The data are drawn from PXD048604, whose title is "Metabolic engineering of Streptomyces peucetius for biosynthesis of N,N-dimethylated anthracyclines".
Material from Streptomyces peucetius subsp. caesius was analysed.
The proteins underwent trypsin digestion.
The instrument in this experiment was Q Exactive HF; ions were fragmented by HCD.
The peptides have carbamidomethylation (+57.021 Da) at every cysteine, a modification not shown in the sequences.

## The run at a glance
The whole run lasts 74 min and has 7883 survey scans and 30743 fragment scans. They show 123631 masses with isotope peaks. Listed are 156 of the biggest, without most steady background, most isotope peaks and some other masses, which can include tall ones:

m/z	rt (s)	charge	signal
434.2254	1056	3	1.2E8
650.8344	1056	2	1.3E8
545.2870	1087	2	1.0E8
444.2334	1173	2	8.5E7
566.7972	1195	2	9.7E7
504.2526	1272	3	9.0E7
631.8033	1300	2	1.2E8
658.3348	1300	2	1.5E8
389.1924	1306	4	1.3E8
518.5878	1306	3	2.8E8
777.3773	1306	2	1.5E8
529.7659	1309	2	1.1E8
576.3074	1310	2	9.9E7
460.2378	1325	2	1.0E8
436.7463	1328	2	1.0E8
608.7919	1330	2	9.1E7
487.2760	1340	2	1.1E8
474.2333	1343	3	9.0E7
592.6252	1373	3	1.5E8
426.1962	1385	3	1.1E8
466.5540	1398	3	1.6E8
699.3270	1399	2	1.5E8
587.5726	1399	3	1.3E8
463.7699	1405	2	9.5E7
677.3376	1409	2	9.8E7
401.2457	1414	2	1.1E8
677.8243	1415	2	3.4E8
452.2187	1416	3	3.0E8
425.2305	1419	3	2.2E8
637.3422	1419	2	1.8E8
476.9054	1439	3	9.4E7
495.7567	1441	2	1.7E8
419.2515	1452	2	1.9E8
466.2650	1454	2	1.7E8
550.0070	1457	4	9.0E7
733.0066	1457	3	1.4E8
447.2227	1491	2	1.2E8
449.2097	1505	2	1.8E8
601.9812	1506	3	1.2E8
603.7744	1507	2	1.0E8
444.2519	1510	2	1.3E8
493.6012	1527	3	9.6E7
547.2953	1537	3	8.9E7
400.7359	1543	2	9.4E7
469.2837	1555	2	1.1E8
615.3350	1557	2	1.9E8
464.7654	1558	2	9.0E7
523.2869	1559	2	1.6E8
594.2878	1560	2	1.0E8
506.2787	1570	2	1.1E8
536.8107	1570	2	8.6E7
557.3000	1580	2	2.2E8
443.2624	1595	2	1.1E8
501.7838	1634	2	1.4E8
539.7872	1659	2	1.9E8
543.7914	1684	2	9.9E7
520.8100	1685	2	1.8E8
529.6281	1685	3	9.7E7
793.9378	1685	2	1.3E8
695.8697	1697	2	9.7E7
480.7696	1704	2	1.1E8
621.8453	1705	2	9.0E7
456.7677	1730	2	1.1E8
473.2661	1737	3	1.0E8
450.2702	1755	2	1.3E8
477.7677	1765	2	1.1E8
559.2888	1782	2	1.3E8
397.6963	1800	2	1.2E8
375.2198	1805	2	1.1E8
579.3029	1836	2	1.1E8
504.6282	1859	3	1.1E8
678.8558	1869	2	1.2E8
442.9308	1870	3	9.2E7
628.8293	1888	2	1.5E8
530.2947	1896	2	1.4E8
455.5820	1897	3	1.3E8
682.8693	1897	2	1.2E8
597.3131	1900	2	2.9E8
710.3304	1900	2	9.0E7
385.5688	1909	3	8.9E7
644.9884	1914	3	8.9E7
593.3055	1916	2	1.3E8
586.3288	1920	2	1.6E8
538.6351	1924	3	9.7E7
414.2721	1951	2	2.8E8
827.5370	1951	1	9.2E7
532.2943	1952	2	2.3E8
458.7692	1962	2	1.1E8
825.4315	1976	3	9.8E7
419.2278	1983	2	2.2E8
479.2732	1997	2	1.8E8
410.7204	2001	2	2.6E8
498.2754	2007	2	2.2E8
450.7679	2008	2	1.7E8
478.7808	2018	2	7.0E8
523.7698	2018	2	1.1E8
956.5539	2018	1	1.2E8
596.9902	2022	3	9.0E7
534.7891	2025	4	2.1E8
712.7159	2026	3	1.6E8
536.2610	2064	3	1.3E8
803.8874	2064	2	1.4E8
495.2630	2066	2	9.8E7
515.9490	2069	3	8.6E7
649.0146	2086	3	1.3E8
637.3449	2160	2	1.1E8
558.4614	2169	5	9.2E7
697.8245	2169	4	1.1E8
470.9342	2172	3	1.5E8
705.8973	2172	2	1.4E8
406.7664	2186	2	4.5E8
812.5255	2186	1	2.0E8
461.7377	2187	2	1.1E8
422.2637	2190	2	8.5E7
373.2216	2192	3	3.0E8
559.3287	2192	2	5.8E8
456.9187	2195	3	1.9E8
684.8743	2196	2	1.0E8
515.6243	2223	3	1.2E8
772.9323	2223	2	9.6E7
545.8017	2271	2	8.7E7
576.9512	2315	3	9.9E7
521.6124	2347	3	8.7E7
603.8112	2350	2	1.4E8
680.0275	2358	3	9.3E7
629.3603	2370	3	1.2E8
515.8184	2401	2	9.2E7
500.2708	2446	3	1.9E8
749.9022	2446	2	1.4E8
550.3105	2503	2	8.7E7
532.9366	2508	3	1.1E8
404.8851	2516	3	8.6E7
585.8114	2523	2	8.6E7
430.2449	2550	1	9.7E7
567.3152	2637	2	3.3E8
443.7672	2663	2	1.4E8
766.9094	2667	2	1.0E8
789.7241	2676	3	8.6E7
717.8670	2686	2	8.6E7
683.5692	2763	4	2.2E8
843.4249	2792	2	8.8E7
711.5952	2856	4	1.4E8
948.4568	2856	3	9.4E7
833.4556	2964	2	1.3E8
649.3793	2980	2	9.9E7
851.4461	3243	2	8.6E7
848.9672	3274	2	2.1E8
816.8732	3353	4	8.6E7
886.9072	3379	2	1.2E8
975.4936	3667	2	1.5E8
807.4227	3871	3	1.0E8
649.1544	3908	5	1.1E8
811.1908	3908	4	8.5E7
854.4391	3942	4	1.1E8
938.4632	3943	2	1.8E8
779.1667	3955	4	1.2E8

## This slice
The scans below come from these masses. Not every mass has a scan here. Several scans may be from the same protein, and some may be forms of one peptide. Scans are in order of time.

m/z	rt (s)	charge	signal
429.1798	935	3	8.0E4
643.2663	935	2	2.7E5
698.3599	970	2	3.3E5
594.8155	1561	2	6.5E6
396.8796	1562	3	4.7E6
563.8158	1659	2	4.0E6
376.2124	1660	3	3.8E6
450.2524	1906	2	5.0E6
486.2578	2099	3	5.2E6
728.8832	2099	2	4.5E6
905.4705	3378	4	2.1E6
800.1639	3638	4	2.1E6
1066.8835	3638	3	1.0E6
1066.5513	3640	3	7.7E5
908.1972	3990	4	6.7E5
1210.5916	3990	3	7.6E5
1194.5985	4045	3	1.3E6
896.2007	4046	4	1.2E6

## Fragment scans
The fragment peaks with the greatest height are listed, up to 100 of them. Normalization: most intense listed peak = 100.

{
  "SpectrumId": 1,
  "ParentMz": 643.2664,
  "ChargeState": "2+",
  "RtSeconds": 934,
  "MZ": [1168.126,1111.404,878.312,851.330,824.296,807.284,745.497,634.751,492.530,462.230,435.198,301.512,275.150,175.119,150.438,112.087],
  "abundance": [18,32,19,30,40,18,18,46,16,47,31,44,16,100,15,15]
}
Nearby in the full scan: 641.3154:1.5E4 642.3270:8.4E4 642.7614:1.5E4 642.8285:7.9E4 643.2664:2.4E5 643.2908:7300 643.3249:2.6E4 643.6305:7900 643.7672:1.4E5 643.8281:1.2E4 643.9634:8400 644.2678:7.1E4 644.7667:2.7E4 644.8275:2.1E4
Candidate peptides:
* RYDCNDATDR (90%)
Protein: L-threonylcarbamoyladenylate synthase (OGH68_25020, A0ABY6IBM8)
Assignments:
- 175.119: y1
- 462.230: y4
- 851.330: y7
- 435.198: b3
- 824.296: b6
- 1111.404: b9
- 878.312: b7-NH3
- 634.751: p-NH3++
- 112.087: immonium R-NH3

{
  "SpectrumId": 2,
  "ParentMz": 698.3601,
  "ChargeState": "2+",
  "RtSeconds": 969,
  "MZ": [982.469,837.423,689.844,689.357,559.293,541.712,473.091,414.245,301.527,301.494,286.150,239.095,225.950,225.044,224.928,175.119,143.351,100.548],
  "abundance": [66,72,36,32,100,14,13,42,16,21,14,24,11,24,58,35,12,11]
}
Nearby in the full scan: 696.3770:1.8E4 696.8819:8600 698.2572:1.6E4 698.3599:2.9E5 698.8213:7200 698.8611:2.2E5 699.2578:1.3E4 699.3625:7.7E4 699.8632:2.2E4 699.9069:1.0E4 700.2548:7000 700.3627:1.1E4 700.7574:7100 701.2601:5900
Candidate peptides:
* EVTHRDVAANGAR (35%)
Assignments:
- 175.119: y1
- 559.293: y6
- 837.423: b7
- 286.150: y3-NH3
- 689.357: p-H2O++
- 689.844: p-NH3++

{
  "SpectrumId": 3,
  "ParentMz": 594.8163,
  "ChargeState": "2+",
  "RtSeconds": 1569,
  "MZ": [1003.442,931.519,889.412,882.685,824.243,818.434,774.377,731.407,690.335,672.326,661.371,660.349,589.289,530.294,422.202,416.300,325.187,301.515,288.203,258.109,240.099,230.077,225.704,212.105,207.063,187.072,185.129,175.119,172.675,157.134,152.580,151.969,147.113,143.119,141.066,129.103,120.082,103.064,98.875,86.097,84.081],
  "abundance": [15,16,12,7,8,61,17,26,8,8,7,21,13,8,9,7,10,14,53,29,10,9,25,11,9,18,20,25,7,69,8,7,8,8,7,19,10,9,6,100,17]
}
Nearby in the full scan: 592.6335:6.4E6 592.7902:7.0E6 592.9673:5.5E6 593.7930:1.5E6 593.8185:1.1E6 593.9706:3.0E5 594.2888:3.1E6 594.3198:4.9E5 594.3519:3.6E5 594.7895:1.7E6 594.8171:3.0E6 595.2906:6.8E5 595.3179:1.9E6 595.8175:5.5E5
Candidate peptides:
* EGALSADELRK (95%)
Protein: L-threonylcarbamoyladenylate synthase (OGH68_25020, A0ABY6IBM8)
Assignments:
- 147.113: y1
- 416.300: y3
- 731.407: y6
- 818.434: y7
- 931.519: y8
- 530.294: y10++
- 187.072: b2
- 258.109: b3
- 129.103: y1-H2O
- 240.099: b3-H2O
- 84.081: immonium K-NH3
- 86.097: immonium L/I

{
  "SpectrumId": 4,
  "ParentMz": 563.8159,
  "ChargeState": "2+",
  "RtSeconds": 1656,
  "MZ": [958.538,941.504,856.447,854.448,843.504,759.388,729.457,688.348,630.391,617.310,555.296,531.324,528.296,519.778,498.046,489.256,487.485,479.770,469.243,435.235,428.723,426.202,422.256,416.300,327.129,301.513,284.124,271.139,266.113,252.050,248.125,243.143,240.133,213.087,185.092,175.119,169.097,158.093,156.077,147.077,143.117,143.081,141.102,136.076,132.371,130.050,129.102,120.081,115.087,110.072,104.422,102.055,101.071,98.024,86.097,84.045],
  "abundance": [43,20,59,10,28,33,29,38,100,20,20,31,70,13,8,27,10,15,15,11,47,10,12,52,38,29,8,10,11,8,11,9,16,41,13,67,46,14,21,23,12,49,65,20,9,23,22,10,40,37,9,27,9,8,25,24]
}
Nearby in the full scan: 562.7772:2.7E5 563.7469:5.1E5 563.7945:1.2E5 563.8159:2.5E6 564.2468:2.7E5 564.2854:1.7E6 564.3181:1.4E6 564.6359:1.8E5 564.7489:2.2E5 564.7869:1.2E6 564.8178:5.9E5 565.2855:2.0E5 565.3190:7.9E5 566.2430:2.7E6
Candidate peptides:
* APDNVVDKIR (99%)
Assignments:
- 175.119: y1
- 416.300: y3
- 531.324: y4
- 630.391: y5
- 729.457: y6
- 843.504: y7
- 422.256: y7++
- 958.538: y8
- 479.770: y8++
- 528.296: y9++
- 169.097: b2
- 284.124: b3
- 158.093: y1-NH3
- 941.504: y8-NH3
- 519.778: y9-NH3++
- 266.113: b3-H2O
- 141.102: a2
- 555.296: p-NH3++
- 185.092: internal PD-CO
- 213.087: internal PD
- 327.129: internal PDN
- 426.202: internal PDNV
- 86.097: immonium L/I
Apparently also in the isolation window: AAEPAAQGWAR [z=2] - b2 143.081, y4 489.256, y6 688.348, y7 759.388, y8 856.447

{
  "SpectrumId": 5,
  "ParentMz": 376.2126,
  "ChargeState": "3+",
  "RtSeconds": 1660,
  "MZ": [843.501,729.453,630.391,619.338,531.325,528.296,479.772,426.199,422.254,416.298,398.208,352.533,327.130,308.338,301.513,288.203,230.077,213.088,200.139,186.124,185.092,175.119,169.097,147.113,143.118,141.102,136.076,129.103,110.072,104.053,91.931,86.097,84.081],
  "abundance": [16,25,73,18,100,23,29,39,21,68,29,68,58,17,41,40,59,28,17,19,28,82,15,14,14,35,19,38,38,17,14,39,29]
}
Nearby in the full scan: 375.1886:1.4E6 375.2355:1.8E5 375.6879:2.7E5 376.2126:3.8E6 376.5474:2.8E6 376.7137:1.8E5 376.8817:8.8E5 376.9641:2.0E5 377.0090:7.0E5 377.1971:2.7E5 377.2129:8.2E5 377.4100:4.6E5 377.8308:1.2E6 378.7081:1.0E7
The same neutral mass as scan 4, in a different charge state and at about the same time. Recurring here: that scan's y3, y4, y5, y6, y7, y7++, y8++ and y9++.
Candidate peptides:
* APDNVVDKIR (99%)
Assignments:
- 175.119: y1
- 288.203: y2
- 416.298: y3
- 531.325: y4
- 630.391: y5
- 729.453: y6
- 843.501: y7
- 422.254: y7++
- 479.772: y8++
- 528.296: y9++
- 352.533: y9+++
- 169.097: b2
- 200.139: y3-NH3++
- 141.102: a2
- 185.092: internal PD-CO
- 213.088: internal PD
- 230.077: internal DN
- 327.130: internal PDN
- 426.199: internal PDNV
- 84.081: immonium K-NH3
- 86.097: immonium L/I

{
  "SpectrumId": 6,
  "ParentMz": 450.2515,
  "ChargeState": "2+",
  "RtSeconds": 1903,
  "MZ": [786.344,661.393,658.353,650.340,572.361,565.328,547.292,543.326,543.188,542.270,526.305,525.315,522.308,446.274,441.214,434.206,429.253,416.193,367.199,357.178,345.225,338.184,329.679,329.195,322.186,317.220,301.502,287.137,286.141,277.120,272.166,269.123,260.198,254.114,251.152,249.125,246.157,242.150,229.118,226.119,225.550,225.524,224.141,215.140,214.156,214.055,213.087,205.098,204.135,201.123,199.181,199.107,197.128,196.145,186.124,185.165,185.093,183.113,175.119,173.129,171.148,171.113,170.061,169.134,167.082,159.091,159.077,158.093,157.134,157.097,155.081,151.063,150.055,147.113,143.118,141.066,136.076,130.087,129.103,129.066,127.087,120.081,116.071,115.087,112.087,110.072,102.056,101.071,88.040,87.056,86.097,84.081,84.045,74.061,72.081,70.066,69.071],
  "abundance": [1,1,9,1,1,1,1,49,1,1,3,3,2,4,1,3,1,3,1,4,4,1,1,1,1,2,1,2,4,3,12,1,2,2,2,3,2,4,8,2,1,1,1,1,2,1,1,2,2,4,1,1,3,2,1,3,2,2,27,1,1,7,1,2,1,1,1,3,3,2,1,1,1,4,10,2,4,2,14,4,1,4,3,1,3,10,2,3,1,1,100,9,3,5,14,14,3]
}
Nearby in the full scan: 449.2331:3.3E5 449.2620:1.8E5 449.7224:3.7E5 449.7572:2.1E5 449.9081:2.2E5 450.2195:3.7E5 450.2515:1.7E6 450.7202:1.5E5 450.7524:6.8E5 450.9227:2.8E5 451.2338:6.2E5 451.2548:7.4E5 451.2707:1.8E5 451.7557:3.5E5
Candidate peptides:
* AGIDPTGLR (50%)
* AGIDPVTAR (25%)
Different peptides fit this precursor.
Protein: Polyketide synthase (C4TAR0), if the peptide is right
Assignments under the best match:
- 175.119: y1
- 345.225: y3
- 446.274: y4
- 543.326: y5
- 272.166: y5++
- 658.353: y6
- 329.679: y6++
- 129.066: b2
- 242.150: b3
- 357.178: b4
- 158.093: y1-NH3
- 525.315: y5-H2O
- 224.141: b3-H2O
- 101.071: a2
- 214.156: a3
- 141.066: internal TG-H2O
- 143.118: internal GI-CO
- 159.077: internal TG
- 171.113: internal GI
- 185.093: internal DP-CO
- 199.107: internal PT
- 201.123: internal ID-CO
- 213.087: internal DP
- 229.118: internal ID
- 286.141: internal GID
- 70.066: immonium P
- 74.061: immonium T
- 86.097: immonium L/I
- 88.040: immonium D
- 112.087: immonium R-NH3

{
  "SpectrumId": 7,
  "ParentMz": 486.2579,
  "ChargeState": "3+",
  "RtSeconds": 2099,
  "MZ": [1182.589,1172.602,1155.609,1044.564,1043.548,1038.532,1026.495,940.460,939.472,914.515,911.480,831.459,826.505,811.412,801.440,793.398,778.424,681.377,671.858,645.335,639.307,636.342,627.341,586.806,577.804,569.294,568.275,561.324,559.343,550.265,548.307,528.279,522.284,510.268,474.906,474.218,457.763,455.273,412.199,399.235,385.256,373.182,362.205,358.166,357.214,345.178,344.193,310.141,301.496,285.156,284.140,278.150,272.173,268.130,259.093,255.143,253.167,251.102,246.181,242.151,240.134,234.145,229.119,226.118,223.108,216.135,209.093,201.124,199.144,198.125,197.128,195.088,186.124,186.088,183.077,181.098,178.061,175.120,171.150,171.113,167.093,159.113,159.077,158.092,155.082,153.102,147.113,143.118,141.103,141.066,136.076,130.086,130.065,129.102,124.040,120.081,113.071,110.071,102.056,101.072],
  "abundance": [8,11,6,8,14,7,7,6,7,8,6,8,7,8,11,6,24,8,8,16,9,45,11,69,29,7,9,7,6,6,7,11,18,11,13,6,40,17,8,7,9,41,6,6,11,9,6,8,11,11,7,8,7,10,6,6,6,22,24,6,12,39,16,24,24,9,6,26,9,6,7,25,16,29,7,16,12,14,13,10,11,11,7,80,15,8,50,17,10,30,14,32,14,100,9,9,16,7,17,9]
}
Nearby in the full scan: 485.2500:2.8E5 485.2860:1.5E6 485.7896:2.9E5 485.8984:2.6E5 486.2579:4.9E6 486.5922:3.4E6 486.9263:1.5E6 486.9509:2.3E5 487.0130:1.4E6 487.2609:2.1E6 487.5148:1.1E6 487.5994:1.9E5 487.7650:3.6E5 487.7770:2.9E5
Candidate peptides:
* NAVEEIRPWQSK (99%)
Assignments:
- 147.113: y1
- 234.145: y2
- 362.205: y3
- 645.335: y5
- 801.440: y6
- 914.515: y7
- 457.763: y7++
- 522.284: y8++
- 1172.602: y9
- 586.806: y9++
- 636.342: y10++
- 671.858: y11++
- 186.088: b2
- 285.156: b3
- 129.102: y1-H2O
- 130.086: y1-NH3
- 216.135: y2-H2O
- 344.193: y3-H2O
- 345.178: y3-NH3
- 577.804: y9-H2O++
- 627.341: y10-H2O++
- 268.130: b3-NH3
- 639.307: b6-NH3
- 158.092: a2
- 399.235: internal EIR
- 412.199: internal PWQ
- 528.279: internal EEIR
- 101.072: immonium Q
- 102.056: immonium E

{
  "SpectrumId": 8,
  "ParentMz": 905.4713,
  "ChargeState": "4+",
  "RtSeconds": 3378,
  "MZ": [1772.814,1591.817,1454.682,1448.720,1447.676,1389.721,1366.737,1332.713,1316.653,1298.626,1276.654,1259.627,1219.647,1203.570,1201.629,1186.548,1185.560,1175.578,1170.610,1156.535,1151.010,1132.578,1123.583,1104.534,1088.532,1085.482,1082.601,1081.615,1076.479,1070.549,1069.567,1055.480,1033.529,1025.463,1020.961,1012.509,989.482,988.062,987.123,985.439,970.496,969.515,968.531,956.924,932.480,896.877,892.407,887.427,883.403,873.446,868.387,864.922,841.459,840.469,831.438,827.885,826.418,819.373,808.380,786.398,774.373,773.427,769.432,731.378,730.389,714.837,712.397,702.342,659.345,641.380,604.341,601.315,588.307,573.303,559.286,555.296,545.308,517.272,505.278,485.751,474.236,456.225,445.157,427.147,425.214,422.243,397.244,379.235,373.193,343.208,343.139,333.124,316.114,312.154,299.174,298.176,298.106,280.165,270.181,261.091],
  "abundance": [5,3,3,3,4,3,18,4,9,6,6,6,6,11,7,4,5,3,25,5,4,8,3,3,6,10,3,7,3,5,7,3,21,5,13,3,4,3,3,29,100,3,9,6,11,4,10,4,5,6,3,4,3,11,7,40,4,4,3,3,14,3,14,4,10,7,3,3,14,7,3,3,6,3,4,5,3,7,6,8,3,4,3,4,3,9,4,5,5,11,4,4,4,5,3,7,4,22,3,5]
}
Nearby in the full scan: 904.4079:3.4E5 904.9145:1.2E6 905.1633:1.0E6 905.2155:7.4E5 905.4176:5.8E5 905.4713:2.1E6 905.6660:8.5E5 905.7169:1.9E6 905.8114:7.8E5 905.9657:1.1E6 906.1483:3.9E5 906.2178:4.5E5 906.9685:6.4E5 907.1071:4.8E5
Candidate peptides: none found

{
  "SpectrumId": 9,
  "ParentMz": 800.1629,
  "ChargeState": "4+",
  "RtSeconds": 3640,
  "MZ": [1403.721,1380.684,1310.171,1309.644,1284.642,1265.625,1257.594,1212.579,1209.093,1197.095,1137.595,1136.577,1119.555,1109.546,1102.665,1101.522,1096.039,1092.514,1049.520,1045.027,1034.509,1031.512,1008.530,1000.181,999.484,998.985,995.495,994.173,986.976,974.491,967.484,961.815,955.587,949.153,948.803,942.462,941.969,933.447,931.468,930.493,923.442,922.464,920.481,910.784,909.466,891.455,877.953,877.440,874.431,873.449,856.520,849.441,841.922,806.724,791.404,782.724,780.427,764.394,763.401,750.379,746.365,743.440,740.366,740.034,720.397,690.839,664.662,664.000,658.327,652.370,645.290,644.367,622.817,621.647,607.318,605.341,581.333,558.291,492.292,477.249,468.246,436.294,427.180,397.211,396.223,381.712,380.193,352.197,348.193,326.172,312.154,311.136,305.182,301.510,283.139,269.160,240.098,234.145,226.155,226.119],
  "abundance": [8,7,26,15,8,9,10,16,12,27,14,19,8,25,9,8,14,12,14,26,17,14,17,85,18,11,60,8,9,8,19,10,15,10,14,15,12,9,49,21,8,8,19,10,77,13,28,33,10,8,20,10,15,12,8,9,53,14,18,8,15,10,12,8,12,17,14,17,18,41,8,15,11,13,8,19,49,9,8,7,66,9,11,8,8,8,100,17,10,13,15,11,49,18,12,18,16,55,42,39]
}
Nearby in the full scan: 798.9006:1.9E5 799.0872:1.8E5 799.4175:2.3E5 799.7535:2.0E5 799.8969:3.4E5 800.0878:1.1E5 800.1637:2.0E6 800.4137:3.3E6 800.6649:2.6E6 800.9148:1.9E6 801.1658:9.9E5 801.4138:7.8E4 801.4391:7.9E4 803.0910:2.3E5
Candidate peptides:
* SLPGPQPKPLDANEAGRFADQVEQALYASK (99%)
Assignments:
- 234.145: y2
- 305.182: y3
- 468.246: y4
- 581.333: y5
- 652.370: y6
- 780.427: y7
- 909.466: y8
- 1008.530: y9
- 1136.577: y10
- 841.922: y15++
- 877.440: y16++
- 941.969: y17++
- 998.985: y18++
- 1034.509: y19++
- 1197.095: y22++
- 1309.644: y24++
- 873.449: y24+++
- 967.484: y27+++
- 1031.512: b20++
- 806.724: b23+++
- 849.441: b24+++
- 910.784: b26+++
- 763.401: y7-NH3
- 381.712: y7-H2O++
- 891.455: y8-H2O
- 1119.555: y10-NH3
- 933.447: y17-NH3++
- 283.139: internal GPQ
- 326.172: internal PLD
- 348.193: internal ALY
- 380.193: internal PGPQ
- 397.211: internal PLDA
- 436.294: internal PKPL
- 605.341: internal PGPQPK
- 999.484: y18++ iso1

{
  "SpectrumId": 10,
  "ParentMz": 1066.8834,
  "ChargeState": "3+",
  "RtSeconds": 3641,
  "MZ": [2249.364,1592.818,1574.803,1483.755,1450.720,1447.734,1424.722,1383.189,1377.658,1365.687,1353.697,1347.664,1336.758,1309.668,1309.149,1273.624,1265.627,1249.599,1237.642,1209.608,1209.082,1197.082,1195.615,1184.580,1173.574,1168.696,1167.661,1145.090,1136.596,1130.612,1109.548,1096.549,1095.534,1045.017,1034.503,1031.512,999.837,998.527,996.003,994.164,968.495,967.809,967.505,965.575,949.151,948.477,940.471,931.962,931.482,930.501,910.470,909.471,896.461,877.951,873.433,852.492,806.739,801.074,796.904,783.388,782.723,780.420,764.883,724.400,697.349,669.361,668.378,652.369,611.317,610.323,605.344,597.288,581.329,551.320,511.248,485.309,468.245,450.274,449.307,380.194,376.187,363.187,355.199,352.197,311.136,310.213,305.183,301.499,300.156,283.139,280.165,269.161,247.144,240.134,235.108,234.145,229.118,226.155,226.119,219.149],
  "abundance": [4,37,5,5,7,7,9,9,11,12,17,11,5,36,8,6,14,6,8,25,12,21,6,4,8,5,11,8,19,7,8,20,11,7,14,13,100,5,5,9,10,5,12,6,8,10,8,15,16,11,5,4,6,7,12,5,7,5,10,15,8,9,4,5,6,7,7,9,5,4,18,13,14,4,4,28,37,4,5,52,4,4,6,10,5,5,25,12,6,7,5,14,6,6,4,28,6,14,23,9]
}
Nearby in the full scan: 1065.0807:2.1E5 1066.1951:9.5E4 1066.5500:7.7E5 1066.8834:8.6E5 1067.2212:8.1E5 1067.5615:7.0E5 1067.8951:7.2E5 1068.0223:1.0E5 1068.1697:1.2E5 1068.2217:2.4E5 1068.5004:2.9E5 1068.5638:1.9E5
Candidate peptides:
* SLPGPQPKPLDANEAGRFADQVEQALYASK isolated at M+1 (90%)
Assignments:
- 234.145: y2
- 305.183: y3
- 468.245: y4
- 581.329: y5
- 652.369: y6
- 780.420: y7
- 909.471: y8
- 1136.596: y10
- 1034.503: y19++
- 1197.082: y22++
- 1309.668: y24++
- 1450.720: y27++
- 999.837: y28+++
- 355.199: b4
- 1130.612: b11
- 1031.512: b20++
- 1095.534: b21++
- 1145.090: b22++
- 1209.608: b23++
- 1273.624: b24++
- 1309.149: b25++
- 1365.687: b26++
- 280.165: b3-H2O
- 283.139: internal GPQ
- 300.156: internal LDA
- 380.194: internal PGPQ
- 511.248: internal PLDAN
- 551.320: internal PKPLD
- 605.344: internal PGPQPK
- 910.470: y8 iso1

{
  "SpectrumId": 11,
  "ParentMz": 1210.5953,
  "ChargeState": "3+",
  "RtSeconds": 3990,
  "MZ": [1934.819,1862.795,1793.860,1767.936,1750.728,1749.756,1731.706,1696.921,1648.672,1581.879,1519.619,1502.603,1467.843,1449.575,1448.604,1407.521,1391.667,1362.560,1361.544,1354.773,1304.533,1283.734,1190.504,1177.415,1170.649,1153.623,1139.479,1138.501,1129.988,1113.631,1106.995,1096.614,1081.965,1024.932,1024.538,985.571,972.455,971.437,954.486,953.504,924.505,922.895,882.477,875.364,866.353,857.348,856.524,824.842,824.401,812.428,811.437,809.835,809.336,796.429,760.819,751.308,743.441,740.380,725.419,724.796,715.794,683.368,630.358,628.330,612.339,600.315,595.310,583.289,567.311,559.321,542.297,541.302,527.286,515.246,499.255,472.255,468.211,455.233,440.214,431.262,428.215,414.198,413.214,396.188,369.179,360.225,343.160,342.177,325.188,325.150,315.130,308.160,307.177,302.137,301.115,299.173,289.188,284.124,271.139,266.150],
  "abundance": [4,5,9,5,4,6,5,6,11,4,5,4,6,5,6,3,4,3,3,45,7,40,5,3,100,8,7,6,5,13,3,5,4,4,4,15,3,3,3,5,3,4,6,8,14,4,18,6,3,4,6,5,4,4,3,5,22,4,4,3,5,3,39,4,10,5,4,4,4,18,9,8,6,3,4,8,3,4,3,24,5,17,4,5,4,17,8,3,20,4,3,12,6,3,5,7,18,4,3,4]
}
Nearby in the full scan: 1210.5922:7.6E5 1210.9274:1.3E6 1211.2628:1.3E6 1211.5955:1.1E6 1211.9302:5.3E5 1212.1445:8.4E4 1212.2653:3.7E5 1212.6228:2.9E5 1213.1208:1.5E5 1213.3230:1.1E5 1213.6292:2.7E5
Candidate peptides:
* NPLFQSHM[Oxidation]W[Dioxidation]DGSAETLADNLAIGQELLAQAAAAK (85%)
Assignments:
- 289.188: y3
- 360.225: y4
- 431.262: y5
- 559.321: y6
- 630.358: y7
- 743.441: y8
- 856.524: y9
- 985.571: y10
- 1113.631: y11
- 1170.649: y12
- 1283.734: y13
- 1354.773: y14
- 1467.843: y15
- 1581.879: y16
- 1696.921: y17
- 1767.936: y18
- 325.188: b3
- 472.255: b4
- 600.315: b5
- 824.401: b7
- 971.437: b8
- 1304.533: b10
- 1361.544: b11
- 1448.604: b12
- 724.796: b12++
- 1519.619: b13
- 1648.672: b14
- 824.842: b14++
- 875.364: b15++
- 1862.795: b16
- 1024.932: b18++
- 1081.965: b19++
- 1138.501: b20++
- 542.297: y6-NH3
- 1096.614: y11-NH3
- 1153.623: y12-NH3
- 725.419: y15-H2O++
- 307.177: b3-H2O
- 308.160: b3-NH3
- 455.233: b4-NH3
- 583.289: b5-NH3
- 715.794: b12-H2O++
- 1502.603: b13-NH3
- 751.308: b13-H2O++
- 1731.706: b15-H2O
- 866.353: b15-H2O++
- 922.895: b16-H2O++
- 1129.988: b20-NH3++
- 271.139: internal AQA
- 284.124: internal AET-H2O
- 299.173: internal NLA
- 301.115: internal ADN
- 302.137: internal AET
- 315.130: internal GQE
- 342.177: internal AQAA
- 343.160: internal DNL
- 414.198: internal LADN
- 428.215: internal IGQE

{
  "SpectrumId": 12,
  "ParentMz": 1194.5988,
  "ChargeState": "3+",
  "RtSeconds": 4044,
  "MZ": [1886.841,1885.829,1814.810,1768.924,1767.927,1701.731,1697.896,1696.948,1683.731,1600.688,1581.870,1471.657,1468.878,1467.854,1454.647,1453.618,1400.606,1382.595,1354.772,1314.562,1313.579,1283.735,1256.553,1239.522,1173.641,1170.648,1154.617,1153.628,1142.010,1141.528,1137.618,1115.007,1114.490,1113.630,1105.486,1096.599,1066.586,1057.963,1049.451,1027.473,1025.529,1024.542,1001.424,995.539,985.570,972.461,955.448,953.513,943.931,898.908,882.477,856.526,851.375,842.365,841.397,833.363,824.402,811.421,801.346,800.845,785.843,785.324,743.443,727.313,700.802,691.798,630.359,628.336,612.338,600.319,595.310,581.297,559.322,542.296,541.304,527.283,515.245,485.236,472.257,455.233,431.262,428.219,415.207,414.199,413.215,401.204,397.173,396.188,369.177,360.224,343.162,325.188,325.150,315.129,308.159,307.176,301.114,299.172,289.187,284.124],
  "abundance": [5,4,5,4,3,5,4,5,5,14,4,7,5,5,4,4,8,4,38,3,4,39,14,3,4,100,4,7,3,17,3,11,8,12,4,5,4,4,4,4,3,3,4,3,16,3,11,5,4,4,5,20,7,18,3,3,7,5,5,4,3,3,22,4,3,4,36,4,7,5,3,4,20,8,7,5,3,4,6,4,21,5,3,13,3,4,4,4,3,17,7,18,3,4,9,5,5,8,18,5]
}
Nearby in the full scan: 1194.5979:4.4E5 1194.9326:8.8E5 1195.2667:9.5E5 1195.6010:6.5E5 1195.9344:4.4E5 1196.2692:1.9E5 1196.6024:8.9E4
Relative to scan 11, this peptide measures about 47.99 Da lighter. The peaks in common include scan 11's y9, y10, y11, y12, y13, y14, y15 and y17. Moved by the same mass, divided by the ion's charge: scan 11's b10 to 1256.553, b11 to 1313.579, b12 to 1400.606, b12++ to 700.802, b13 to 1471.657.
Candidate peptides:
* NPLFQSHMWDGSAETLADNLAIGQELLAQAAAAK (99%)
Assignments:
- 289.187: y3
- 360.224: y4
- 431.262: y5
- 559.322: y6
- 630.359: y7
- 743.443: y8
- 856.526: y9
- 985.570: y10
- 1113.630: y11
- 1170.648: y12
- 1283.735: y13
- 1354.772: y14
- 1467.854: y15
- 1696.948: y17
- 325.188: b3
- 472.257: b4
- 600.319: b5
- 824.402: b7
- 955.448: b8
- 1141.528: b9
- 1256.553: b10
- 1313.579: b11
- 1400.606: b12
- 700.802: b12++
- 1471.657: b13
- 1600.688: b14
- 800.845: b14++
- 1701.731: b15
- 851.375: b15++
- 1814.810: b16
- 1057.963: b19++
- 542.296: y6-NH3
- 1096.599: y11-NH3
- 1153.628: y12-NH3
- 1154.617: y24-H2O++
- 307.176: b3-H2O
- 308.159: b3-NH3
- 455.233: b4-NH3
- 1239.522: b10-NH3
- 1382.595: b12-H2O
- 691.798: b12-H2O++
- 1453.618: b13-H2O
- 727.313: b13-H2O++
- 1683.731: b15-H2O
- 842.365: b15-H2O++
- 898.908: b16-H2O++
- 1049.451: b19-NH3++
- 299.172: internal NLA
- 301.114: internal ADN
- 315.129: internal GQE
- 343.162: internal DNL
- 401.204: internal TLAD
- 414.199: internal LADN
- 801.346: b14++ iso1

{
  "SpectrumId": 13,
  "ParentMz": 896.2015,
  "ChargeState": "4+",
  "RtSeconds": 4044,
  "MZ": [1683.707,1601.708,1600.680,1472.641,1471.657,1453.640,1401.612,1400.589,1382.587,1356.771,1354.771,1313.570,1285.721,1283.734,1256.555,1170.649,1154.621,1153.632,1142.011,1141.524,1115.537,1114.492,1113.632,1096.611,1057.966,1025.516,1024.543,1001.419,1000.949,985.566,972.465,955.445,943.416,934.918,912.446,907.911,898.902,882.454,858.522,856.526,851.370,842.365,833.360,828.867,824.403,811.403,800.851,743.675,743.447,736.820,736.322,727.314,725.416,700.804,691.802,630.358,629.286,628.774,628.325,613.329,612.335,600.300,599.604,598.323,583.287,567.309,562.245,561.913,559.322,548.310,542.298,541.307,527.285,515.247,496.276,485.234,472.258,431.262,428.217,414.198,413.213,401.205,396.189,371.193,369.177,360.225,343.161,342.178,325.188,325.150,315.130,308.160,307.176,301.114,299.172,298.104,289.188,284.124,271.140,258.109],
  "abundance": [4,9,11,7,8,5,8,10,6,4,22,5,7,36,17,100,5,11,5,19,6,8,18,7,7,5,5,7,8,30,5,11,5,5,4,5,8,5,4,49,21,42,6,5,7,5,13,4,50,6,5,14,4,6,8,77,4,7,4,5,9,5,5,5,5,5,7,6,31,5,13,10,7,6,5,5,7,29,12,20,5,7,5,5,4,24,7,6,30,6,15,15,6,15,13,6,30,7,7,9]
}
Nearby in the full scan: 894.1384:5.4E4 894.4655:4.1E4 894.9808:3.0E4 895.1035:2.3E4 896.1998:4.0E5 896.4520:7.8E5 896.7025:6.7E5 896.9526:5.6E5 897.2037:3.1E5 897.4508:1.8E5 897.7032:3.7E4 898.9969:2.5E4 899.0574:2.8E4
Same neutral mass as scan 12, at another charge and at about the same time. The peaks in common include scan 12's y7, y8, y9, y10, y11, y12, y13 and y14.
Candidate peptides:
* NPLFQSHMWDGSAETLADNLAIGQELLAQAAAAK (99%)
Assignments:
- 289.188: y3
- 360.225: y4
- 431.262: y5
- 559.322: y6
- 630.358: y7
- 743.447: y8
- 856.526: y9
- 985.566: y10
- 1113.632: y11
- 1170.649: y12
- 1283.734: y13
- 1354.771: y14
- 325.188: b3
- 472.258: b4
- 824.403: b7
- 955.445: b8
- 1141.524: b9
- 1256.555: b10
- 628.774: b10++
- 1313.570: b11
- 1400.589: b12
- 700.804: b12++
- 1471.657: b13
- 736.322: b13++
- 1600.680: b14
- 800.851: b14++
- 851.370: b15++
- 907.911: b16++
- 943.416: b17++
- 1000.949: b18++
- 1057.966: b19++
- 1114.492: b20++
- 542.298: y6-NH3
- 613.329: y7-NH3
- 1096.611: y11-NH3
- 548.310: y11-H2O++
- 1153.632: y12-NH3
- 725.416: y15-H2O++
- 1154.621: y24-H2O++
- 307.176: b3-H2O
- 308.160: b3-NH3
- 583.287: b5-NH3
- 1382.587: b12-H2O
- 691.802: b12-H2O++
- 1453.640: b13-H2O
- 727.314: b13-H2O++
- 1683.707: b15-H2O
- 842.365: b15-H2O++
- 898.902: b16-H2O++
- 934.918: b17-NH3++
- 258.109: internal QE
- 271.140: internal AQA
- 299.172: internal NLA
- 301.114: internal ADN
- 315.130: internal GQE
- 342.178: internal AQAA
- 343.161: internal DNL
- 371.193: internal QEL
- 401.205: internal TLAD
- 414.198: internal LADN
- 428.217: internal IGQE
- 736.820: b13++ iso1

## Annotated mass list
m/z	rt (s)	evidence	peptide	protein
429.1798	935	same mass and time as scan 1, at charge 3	RYDCNDATDR	L-threonylcarbamoyladenylate synthase (A0ABY6IBM8)
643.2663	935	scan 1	RYDCNDATDR	L-threonylcarbamoyladenylate synthase (A0ABY6IBM8)
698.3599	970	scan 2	EVTHRDVAANGAR (only a guess)	-
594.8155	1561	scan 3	EGALSADELRK	L-threonylcarbamoyladenylate synthase (A0ABY6IBM8)
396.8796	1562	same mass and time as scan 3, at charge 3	EGALSADELRK	L-threonylcarbamoyladenylate synthase (A0ABY6IBM8)
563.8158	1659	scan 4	APDNVVDKIR	-
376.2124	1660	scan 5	APDNVVDKIR	-
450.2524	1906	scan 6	AGIDPTGLR (uncertain)	Polyketide synthase (C4TAR0), if the peptide is right
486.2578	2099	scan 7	NAVEEIRPWQSK	-
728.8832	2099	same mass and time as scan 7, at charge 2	NAVEEIRPWQSK	-
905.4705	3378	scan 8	unlabelled	-
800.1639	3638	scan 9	SLPGPQPKPLDANEAGRFADQVEQALYASK	-
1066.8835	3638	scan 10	SLPGPQPKPLDANEAGRFADQVEQALYASK isolated at M+1	-
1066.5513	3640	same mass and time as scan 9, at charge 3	SLPGPQPKPLDANEAGRFADQVEQALYASK	-
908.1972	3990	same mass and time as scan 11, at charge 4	NPLFQSHM[Oxidation]W[Dioxidation]DGSAETLADNLAIGQELLAQAAAAK	-
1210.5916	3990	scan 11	NPLFQSHM[Oxidation]W[Dioxidation]DGSAETLADNLAIGQELLAQAAAAK	-
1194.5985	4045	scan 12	NPLFQSHMWDGSAETLADNLAIGQELLAQAAAAK	-
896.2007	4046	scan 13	NPLFQSHMWDGSAETLADNLAIGQELLAQAAAAK	-

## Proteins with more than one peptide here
- Scans 1 and 3: 2 peptides of L-threonylcarbamoyladenylate synthase (OGH68_25020, A0ABY6IBM8). These scans cover residues 4-13 and 196-206 of its 215 residues.